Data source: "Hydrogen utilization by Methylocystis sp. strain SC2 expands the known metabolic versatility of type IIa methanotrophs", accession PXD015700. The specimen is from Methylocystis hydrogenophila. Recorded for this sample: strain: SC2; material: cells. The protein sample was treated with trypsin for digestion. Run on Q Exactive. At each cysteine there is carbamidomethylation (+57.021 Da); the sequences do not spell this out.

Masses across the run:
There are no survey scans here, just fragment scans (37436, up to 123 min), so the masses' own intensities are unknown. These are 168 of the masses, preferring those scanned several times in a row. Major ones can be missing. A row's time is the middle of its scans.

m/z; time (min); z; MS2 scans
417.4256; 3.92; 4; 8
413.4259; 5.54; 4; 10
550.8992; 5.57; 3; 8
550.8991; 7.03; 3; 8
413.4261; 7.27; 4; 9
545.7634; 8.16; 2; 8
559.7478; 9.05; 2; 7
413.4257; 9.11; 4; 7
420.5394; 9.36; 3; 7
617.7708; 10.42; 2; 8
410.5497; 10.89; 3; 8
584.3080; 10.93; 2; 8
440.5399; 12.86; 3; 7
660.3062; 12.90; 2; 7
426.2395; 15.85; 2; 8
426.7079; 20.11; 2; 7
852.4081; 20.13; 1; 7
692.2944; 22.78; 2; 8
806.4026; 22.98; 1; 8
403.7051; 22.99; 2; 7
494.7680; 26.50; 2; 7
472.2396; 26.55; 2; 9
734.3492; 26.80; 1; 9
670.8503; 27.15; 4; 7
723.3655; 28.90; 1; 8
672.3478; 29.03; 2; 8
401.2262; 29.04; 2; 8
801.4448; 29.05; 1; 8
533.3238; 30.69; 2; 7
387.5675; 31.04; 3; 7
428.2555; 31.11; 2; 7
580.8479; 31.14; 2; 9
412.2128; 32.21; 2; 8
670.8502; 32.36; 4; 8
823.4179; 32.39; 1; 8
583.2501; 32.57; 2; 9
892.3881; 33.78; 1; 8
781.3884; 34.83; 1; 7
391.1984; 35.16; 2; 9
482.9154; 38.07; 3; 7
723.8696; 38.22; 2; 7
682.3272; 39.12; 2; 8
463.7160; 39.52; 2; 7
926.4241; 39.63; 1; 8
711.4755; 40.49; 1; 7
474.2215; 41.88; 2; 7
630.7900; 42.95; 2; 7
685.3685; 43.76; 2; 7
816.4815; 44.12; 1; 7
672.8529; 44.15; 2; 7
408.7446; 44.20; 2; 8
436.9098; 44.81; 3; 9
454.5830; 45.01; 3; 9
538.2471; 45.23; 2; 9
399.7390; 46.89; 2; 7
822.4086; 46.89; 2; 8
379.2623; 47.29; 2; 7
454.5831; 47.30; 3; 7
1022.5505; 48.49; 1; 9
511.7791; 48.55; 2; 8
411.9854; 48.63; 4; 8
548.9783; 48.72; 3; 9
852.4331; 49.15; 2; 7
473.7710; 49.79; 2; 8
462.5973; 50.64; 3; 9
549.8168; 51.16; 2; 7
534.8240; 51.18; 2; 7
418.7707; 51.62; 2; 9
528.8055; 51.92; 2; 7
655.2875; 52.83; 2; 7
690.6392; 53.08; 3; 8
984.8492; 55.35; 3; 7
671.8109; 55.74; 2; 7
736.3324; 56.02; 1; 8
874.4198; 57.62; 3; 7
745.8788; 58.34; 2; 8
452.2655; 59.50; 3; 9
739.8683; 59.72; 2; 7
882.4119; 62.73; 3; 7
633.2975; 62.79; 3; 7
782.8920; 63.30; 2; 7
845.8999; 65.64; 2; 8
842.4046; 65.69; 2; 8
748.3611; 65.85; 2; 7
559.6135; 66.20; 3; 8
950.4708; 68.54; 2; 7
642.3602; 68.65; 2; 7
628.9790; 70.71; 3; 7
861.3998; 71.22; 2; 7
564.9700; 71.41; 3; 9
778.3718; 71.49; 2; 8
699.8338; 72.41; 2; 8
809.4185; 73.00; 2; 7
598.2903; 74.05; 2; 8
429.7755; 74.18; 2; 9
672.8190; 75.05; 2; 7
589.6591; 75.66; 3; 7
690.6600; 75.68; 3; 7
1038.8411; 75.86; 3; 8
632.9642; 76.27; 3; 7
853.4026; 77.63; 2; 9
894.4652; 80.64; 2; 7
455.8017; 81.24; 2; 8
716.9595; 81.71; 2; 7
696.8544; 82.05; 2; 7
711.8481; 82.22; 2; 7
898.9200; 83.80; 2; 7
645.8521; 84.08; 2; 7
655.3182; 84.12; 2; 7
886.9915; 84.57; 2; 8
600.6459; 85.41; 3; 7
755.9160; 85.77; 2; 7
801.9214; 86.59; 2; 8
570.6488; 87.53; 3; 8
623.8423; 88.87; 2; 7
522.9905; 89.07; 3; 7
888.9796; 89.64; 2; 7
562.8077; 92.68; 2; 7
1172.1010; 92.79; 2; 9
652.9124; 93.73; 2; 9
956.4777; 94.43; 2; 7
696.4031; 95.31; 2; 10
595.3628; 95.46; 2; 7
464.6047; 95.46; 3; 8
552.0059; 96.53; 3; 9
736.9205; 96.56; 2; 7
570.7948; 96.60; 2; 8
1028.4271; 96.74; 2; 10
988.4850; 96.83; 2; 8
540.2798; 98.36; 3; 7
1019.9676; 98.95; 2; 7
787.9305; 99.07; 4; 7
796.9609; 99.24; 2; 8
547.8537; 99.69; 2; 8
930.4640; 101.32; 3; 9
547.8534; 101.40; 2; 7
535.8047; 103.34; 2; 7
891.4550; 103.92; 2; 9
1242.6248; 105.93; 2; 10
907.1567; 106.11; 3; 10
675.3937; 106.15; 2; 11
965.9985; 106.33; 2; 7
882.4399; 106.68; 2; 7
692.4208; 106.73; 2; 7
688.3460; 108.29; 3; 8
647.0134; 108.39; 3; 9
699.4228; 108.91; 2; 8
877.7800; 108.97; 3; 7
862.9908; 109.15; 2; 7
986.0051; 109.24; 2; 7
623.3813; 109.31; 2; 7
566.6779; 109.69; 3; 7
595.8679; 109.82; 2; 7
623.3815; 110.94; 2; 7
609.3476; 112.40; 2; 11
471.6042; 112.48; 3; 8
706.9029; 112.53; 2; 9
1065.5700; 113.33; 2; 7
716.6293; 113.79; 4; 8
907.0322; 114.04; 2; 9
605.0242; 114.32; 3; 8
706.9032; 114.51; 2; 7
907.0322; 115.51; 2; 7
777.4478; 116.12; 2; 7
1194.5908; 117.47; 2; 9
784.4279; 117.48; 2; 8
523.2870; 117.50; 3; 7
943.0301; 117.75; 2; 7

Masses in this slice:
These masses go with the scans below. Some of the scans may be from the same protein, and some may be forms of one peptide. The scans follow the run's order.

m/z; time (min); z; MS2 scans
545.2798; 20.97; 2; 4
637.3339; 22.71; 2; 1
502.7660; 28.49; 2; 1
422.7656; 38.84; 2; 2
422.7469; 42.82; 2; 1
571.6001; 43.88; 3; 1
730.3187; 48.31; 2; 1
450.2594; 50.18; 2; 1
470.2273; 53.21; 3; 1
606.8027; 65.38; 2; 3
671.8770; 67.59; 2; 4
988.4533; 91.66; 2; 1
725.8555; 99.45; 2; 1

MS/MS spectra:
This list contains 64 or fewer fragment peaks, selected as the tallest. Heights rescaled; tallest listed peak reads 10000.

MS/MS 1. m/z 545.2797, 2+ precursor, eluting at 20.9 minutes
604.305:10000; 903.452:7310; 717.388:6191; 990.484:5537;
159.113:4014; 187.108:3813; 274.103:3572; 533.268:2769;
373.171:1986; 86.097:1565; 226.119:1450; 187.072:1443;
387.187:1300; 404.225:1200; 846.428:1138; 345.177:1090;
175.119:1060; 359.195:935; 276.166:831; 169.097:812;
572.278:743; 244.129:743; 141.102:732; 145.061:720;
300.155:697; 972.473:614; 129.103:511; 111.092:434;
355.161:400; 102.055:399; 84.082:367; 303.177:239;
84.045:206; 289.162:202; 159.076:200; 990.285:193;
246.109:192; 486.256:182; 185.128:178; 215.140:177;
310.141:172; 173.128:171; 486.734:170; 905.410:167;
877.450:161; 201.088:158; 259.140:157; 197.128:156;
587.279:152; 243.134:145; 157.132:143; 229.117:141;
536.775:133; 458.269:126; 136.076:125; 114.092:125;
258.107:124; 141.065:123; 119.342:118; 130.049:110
Peptide: VSGEIAEQTR [99%]
Assigned peaks:
y5	604.305
y8	903.452
y6	717.388
y9	990.484
a2	159.113
b2	187.108
internal SGE	274.103
y4	533.268
b4	373.171
immonium L/I	86.097
b3-18	226.119
internal GE	187.072
internal SGEI	387.187
y3	404.225
y7	846.428
a4	345.177
y1	175.119
y6^2+	359.195
y2	276.166
b2-18	169.097
b3	244.129
internal SG	145.061
internal GEI	300.155
y9-18	972.473
b4-18	355.161
immonium E	102.055
immonium E-18	84.045
internal GE-28	159.076
b5	486.256
internal IA	185.128
internal EI-28	215.140
internal AE	201.088
y2-17	259.140
y5-17	587.279
internal EI	243.134
internal IA-28	157.132
internal EQ	258.107

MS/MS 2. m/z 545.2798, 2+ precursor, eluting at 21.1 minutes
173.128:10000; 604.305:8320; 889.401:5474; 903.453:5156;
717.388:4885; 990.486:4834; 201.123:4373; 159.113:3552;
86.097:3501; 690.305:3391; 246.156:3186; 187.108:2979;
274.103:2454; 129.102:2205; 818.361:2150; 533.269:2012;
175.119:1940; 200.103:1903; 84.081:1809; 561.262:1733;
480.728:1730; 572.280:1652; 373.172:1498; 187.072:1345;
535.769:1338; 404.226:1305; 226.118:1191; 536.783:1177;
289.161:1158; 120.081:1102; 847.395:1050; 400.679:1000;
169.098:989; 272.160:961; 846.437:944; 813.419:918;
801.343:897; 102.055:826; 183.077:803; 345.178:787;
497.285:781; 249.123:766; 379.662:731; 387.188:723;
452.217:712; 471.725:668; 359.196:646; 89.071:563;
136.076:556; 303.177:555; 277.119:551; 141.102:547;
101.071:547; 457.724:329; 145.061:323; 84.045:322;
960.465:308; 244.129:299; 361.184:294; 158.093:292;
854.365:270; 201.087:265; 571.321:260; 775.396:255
The same precursor as scan 1 and at about the same time. The peaks in common include that scan's y3, y4, y5, y6, y6^2+, y7, y8 and y9.
Peptide: VSGEIAEQTR [99%]
Assigned peaks:
y5	604.305
y8	903.453
y6	717.388
y9	990.486
a2	159.113
immonium L/I	86.097
b2	187.108
internal SGE	274.103
y4	533.269
y1	175.119
b4	373.172
internal GE	187.072
y3	404.226
b3-18	226.118
b2-18	169.098
y7	846.437
immonium E	102.055
internal AE-18	183.077
a4	345.178
internal SGEI	387.188
y6^2+	359.196
immonium Q	101.071
internal SG	145.061
immonium E-18	84.045
b3	244.129
y1-17	158.093
internal AE	201.087

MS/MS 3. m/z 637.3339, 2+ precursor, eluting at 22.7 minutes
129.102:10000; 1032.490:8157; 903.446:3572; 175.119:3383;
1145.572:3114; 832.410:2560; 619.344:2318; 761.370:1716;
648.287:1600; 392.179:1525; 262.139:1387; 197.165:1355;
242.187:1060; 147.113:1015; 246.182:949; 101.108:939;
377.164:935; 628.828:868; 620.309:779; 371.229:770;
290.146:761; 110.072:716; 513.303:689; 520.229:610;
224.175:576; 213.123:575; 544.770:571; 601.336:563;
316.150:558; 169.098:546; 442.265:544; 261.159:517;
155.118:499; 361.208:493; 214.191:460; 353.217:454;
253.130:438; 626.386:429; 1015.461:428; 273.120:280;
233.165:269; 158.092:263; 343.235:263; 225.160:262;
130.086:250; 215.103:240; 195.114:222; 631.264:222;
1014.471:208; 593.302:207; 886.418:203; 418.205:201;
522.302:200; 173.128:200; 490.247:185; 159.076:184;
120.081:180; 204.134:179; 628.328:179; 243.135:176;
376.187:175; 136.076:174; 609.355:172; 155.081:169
Peptide: unassigned

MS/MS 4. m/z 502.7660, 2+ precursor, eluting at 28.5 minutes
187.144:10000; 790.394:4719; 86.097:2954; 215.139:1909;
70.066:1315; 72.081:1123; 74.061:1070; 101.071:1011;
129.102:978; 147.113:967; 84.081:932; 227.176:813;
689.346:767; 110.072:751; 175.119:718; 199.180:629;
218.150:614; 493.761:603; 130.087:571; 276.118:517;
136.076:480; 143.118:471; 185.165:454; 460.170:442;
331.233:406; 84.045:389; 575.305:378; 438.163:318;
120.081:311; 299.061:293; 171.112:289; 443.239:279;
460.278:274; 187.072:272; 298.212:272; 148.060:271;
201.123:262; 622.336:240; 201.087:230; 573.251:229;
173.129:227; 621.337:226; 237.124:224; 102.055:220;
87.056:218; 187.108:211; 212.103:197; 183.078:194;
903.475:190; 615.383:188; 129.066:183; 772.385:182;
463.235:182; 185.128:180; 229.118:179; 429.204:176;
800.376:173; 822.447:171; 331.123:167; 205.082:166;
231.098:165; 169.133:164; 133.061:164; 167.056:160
Peptide: not identified

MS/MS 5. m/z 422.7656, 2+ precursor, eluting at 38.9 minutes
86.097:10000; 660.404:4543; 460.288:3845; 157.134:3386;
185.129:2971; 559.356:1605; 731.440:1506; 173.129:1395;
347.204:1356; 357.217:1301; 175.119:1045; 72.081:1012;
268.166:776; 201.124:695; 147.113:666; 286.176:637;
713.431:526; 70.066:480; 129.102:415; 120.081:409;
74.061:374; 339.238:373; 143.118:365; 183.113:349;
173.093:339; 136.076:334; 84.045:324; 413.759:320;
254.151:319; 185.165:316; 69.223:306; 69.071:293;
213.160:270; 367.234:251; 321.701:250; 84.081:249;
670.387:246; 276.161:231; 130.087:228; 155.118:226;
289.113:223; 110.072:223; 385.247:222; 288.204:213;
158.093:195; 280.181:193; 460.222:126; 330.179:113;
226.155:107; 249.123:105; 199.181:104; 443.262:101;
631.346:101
Peptide: IATVLATR [99%]
Assigned peaks:
immonium L/I	86.097
y6	660.404
y4	460.288
a2	157.134
b2	185.129
y5	559.356
y7	731.440
internal TV-28	173.129
y3	347.204
y7-18^2+	357.217
y1	175.119
immonium V	72.081
b3-18	268.166
internal TV	201.124
b3	286.176
y7-18	713.431
immonium T	74.061
internal TV-18	183.113
internal AT	173.093
precursor-18^2+	413.759
internal VL-28	185.165
internal VL	213.160
b4-18	367.234
y6-18^2+	321.701
b4	385.247
y1-17	158.093
y5^2+	280.181
y3-17	330.179
y4-17	443.262

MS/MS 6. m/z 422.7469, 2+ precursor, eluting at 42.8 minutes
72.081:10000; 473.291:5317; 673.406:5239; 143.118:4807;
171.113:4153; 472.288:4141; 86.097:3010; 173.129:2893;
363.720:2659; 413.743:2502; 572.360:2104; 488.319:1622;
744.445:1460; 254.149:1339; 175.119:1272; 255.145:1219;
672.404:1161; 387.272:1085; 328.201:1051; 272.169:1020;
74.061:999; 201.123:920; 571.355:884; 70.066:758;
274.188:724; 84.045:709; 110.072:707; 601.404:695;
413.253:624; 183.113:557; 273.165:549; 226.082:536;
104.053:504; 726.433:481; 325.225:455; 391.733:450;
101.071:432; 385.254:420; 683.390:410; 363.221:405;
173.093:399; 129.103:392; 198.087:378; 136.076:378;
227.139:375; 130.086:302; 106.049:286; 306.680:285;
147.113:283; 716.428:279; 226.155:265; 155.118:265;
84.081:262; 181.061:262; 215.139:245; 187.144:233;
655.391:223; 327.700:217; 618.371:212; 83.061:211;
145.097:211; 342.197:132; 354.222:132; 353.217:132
Peptide: QDLTLVR [99%]
Assigned peaks:
immonium V	72.081
immonium L/I	86.097
precursor-18^2+	413.743
y4	488.319
y1	175.119
y3	387.272
immonium T	74.061
y2	274.188
immonium Q-17	84.045
y5	601.404
b2-18	226.082
a1	101.071
y6	716.428
Probably mixed in: VATVSLPR, charge 2, m/z 421.76; its peaks: b2 171.113, y3 385.254, y4 472.288, y5 571.355, y6 672.404

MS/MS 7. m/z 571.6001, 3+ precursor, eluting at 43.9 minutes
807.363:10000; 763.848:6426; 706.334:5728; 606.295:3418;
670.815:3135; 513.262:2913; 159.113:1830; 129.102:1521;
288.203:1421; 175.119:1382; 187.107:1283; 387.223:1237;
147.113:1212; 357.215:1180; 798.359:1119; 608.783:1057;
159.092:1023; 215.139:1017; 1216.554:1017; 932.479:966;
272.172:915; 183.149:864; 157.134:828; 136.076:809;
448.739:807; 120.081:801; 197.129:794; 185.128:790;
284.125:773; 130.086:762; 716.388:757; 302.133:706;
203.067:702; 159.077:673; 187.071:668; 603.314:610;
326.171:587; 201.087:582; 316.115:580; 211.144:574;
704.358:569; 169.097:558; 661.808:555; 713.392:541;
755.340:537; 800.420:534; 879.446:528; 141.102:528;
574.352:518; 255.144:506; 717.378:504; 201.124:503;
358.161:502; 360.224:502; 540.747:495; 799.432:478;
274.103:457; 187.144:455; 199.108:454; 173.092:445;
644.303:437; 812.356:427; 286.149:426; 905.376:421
Peptide: VSDAEADEYFASRPR [99%]
Assigned peaks:
y14^2+	807.363
y13^2+	763.848
y12^2+	706.334
y10^2+	606.295
y11^2+	670.815
y8^2+	513.262
a2	159.113
y1	175.119
b2	187.107
y14-18^2+	798.359
y2	272.172
immonium Y	136.076
y7^2+	448.739
immonium F	120.081
b3-18	284.125
y6-17	716.388
b3	302.133
internal SD	203.067
internal AS	159.077
internal DA	187.071
internal AE	201.087
internal DAE	316.115
b2-18	169.097
y11-18^2+	661.808
y13-17^2+	755.340
y7-17	879.446
y2-17	255.144
internal SDA	274.103
internal AE-28	173.092

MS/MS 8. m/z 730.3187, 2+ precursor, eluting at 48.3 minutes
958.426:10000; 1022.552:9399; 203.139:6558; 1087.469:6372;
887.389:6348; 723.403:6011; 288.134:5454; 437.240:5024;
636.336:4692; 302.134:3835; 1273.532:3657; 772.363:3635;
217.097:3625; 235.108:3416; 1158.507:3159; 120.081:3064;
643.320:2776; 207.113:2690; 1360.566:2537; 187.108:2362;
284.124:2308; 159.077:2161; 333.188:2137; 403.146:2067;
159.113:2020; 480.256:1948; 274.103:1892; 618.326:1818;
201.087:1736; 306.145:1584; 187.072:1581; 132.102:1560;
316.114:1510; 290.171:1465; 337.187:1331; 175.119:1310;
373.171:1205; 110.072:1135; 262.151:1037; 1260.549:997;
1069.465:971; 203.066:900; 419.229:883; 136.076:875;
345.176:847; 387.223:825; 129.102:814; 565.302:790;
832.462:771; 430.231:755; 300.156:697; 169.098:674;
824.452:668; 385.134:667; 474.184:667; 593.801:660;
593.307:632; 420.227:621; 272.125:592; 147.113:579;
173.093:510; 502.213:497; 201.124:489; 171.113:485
Relative to scan 7, the neutral mass is about 253.16 Da lighter. Shared peaks include scan 7's b2, b3 and y1.
Peptide: VSDAEADEYFASR [99%]
Assigned peaks:
y8	958.426
y9	1087.469
y7	887.389
internal FAS-18	288.134
b3	302.134
y11	1273.532
y6	772.363
y10	1158.507
immonium F	120.081
y5	643.320
y12	1360.566
b2	187.108
b3-18	284.124
internal AS	159.077
y3	333.188
internal SDAE	403.146
a2	159.113
y4	480.256
internal SDA	274.103
internal AE	201.087
internal FAS	306.145
internal DA	187.072
internal DAE	316.114
y1	175.119
b4	373.171
y2	262.151
y9-18	1069.465
internal SD	203.066
immonium Y	136.076
a4	345.176
b2-18	169.098
internal AEA	272.125
internal AE-28	173.093
b5	502.213

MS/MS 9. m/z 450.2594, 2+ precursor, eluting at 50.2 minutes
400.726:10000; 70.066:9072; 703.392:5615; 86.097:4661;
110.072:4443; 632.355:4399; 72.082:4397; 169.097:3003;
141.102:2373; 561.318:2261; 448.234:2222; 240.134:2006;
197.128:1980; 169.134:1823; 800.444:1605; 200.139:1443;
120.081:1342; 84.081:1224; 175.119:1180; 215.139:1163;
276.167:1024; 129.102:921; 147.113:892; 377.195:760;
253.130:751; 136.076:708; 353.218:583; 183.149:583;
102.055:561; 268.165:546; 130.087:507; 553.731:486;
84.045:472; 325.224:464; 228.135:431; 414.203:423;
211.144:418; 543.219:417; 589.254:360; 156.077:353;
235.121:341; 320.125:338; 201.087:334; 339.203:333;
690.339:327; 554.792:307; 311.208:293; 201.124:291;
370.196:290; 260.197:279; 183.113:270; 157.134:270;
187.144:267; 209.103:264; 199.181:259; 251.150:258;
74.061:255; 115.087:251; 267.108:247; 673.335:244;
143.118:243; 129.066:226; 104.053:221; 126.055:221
Peptide: VPAALAAMR [99%]
Assigned peaks:
y8^2+	400.726
immonium P	70.066
y7	703.392
immonium L/I	86.097
y6	632.355
immonium V	72.082
internal PA	169.097
internal PA-28	141.102
y5	561.318
y4	448.234
internal PAA	240.134
b2	197.128
a2	169.134
y8	800.444
y1	175.119
y3	377.195
internal PAAL	353.218
b3	268.165
b4	339.203
a4	311.208
immonium M	104.053

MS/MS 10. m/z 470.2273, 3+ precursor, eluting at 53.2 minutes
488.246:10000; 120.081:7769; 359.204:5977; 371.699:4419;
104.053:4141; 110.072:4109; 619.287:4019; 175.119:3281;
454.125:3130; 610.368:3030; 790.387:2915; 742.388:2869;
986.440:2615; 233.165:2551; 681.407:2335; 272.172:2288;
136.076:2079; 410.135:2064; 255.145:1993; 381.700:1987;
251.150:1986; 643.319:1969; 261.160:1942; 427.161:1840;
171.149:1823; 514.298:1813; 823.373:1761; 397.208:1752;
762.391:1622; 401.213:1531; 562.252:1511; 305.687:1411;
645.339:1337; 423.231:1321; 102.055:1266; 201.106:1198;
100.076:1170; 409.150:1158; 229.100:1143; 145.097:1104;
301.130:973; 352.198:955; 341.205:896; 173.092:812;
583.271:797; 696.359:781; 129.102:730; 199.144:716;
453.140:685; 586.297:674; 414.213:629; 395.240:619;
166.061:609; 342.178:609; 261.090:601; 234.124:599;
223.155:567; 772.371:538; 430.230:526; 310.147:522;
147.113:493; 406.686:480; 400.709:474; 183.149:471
Peptide: ATLHYGFMESPR [99%]
Assigned peaks:
y4	488.246
immonium F	120.081
y3	359.204
immonium M	104.053
immonium H	110.072
y5	619.287
y1	175.119
b7	790.387
y8	986.440
y2	272.172
immonium Y	136.076
y2-17	255.145
internal LH	251.150
b6	643.319
y7	823.373
a7	762.391
y9^2+	562.252
b4	423.231
immonium E	102.055
a2	145.097
internal HY	301.130
internal TLH	352.198
b2	173.092
b5	586.297
internal LHY	414.213
a4	395.240
y3-17	342.178
internal ME	261.090
internal LH-28	223.155
b7-18	772.371
y5^2+	310.147

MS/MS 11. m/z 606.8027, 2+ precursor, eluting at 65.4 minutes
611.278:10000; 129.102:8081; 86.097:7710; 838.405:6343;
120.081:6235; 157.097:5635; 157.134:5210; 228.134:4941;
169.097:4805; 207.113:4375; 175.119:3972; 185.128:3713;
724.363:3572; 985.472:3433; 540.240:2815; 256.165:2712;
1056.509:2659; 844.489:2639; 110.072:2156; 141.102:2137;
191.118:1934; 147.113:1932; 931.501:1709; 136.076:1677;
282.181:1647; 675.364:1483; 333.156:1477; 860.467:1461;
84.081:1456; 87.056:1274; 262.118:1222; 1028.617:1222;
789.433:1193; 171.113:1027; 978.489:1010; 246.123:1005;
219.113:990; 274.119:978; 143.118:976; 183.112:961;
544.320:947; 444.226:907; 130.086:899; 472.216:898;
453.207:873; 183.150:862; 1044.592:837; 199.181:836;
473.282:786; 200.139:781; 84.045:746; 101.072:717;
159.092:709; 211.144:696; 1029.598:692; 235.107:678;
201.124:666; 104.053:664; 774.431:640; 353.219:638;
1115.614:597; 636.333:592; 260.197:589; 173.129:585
Peptide: GIAFNVASYDR [60%]; or something else [40%]
Assigned peaks:
y5	611.278
immonium L/I	86.097
immonium F	120.081
y1	175.119
y4	540.240
immonium Y	136.076
internal AFN	333.156
immonium N	87.056
b2	171.113
a2	143.118
y3	453.207

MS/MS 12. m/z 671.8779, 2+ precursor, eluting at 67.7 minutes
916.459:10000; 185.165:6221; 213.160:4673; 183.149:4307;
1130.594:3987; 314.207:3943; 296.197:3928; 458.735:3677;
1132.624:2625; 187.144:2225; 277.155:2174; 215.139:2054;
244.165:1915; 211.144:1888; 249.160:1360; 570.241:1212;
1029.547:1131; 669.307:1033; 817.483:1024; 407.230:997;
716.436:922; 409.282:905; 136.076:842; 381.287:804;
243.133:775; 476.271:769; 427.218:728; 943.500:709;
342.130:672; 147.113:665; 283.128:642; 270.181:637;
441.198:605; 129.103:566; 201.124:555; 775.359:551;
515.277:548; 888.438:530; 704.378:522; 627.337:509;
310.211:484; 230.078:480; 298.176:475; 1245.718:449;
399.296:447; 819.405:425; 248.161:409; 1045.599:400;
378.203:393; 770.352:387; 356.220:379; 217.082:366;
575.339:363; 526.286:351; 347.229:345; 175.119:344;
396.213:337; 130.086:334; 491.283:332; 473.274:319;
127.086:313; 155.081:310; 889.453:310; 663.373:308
Peptide: LVTIPDEVEVTK [99%]
Assigned peaks:
y8	916.459
a2	185.165
b2	213.160
internal IP-28	183.149
y10	1130.594
b3	314.207
b3-18	296.197
y8^2+	458.735
internal TI-28	187.144
internal TI	215.139
internal IP	211.144
internal PDEVE	570.241
y9	1029.547
internal PDEVEV	669.307
b4-18	409.282
y4	476.271
internal TIPD	427.218
internal PDE	342.130
y1	147.113
internal PDEV	441.198
y1-18	129.103
internal VT	201.124
y9^2+	515.277
y6	704.378
y7	819.405
y2	248.161
y5	575.339
y3	347.229
y1-17	130.086

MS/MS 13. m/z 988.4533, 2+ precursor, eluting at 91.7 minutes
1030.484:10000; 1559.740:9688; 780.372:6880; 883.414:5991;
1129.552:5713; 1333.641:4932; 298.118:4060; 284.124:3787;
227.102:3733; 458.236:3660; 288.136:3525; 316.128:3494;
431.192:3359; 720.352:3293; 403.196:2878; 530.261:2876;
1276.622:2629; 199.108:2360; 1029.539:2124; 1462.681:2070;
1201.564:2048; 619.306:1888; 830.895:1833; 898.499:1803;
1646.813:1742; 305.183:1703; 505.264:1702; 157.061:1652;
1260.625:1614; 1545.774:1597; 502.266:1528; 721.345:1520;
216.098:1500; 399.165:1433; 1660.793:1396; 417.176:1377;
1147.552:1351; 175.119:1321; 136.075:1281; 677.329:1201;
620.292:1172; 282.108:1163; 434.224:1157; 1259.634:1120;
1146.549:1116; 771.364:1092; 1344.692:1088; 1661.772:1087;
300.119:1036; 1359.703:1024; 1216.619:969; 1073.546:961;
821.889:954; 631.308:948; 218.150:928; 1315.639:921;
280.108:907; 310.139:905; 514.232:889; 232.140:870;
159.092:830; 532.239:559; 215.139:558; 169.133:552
Peptide: EWTPEGFVFYTNAESAK [99%]
Assigned peaks:
y9	1030.484
y14	1559.740
y14^2+	780.372
y8	883.414
y10	1129.552
y12	1333.641
b2-18	298.118
internal PEG	284.124
internal PE	227.102
a2	288.136
b2	316.128
internal PEGF	431.192
y7	720.352
internal PEGFV	530.261
y11	1276.622
internal TP	199.108
y13	1462.681
y6	619.306
y15^2+	830.895
y3	305.183
y5	505.264
internal TN	216.098
b3-18	399.165
y15	1660.793
b3	417.176
immonium Y	136.075
internal PEGFVF	677.329
y4	434.224
y14-18^2+	771.364
y15-18^2+	821.889
y2	218.150
y12-18	1315.639
b4	514.232
immonium W	159.092

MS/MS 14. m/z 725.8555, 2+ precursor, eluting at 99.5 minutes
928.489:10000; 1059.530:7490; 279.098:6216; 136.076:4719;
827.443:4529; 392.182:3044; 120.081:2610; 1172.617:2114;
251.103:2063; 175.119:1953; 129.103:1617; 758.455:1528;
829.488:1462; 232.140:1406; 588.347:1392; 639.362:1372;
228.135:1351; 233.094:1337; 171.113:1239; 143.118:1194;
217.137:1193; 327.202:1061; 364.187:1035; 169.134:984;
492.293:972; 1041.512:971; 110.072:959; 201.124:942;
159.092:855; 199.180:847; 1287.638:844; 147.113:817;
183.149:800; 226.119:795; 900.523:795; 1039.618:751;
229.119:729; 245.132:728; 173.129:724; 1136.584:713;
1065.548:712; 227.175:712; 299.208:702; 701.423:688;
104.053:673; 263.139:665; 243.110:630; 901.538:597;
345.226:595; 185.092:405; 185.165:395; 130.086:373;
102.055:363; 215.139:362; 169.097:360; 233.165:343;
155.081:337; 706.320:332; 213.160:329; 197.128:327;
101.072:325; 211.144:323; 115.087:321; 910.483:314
Peptide: YDIMTTSFFLGR [99%]
Assigned peaks:
y8	928.489
y9	1059.530
b2	279.098
immonium Y	136.076
y7	827.443
b3	392.182
immonium F	120.081
y10	1172.617
a2	251.103
y1	175.119
y2	232.140
y5	639.362
internal MT	233.094
internal LG	171.113
internal LG-28	143.118
internal IM-28	217.137
a3	364.187
y4	492.293
y9-18	1041.512
internal DI-28	201.124
y11	1287.638
internal DI	229.119
internal IM	245.132
immonium M	104.053
y3	345.226
y8-18	910.483

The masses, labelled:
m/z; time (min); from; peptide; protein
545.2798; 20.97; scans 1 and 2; VSGEIAEQTR; rplU
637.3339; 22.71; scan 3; unassigned; -
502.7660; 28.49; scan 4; unassigned; -
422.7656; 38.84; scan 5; IATVLATR; LPS-assembly lipoprotein (A0A3G8M1Z0)
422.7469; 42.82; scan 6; QDLTLVR; rplU
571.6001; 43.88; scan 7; VSDAEADEYFASRPR; pdxH
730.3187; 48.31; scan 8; VSDAEADEYFASR; pdxH
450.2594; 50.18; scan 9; VPAALAAMR; kup
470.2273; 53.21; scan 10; ATLHYGFMESPR; kup
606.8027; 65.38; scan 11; GIAFNVASYDR (uncertain); LPS-assembly lipoprotein (A0A3G8M1Z0), if the peptide is right
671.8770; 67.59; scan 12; LVTIPDEVEVTK; LPS-assembly lipoprotein (A0A3G8M1Z0)
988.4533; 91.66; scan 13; EWTPEGFVFYTNAESAK; pdxH
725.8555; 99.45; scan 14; YDIMTTSFFLGR; kup

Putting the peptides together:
- Scans 1, 2 and 6: 2 peptides of Large ribosomal subunit protein bL21 (rplU, A0ABX6EJL6, Methylocystis rosea). These scans cover residues 58-67 and 90-96 of its 102 residues.
- Scans 5 and 12: 2 peptides of LPS-assembly lipoprotein (EHO51_02545, A0A3G8M1Z0, Methylocystis rosea). These scans cover residues 110-121 and 162-169 of its 181 residues. Scan 11 may belong here too.
- Scans 7, 8 and 13: 3 peptides of Pyridoxine/pyridoxamine 5'-phosphate oxidase (pdxH, A0ABX6EL28, Methylocystis rosea). These scans cover residues 57-73 and 105-119 of its 204 residues.
- Scans 9, 10 and 14: 3 peptides of Probable potassium transport system protein Kup (kup, A0ABX6EJC7, Methylocystis rosea). These scans cover residues 558-578 and 584-595 of its 644 residues.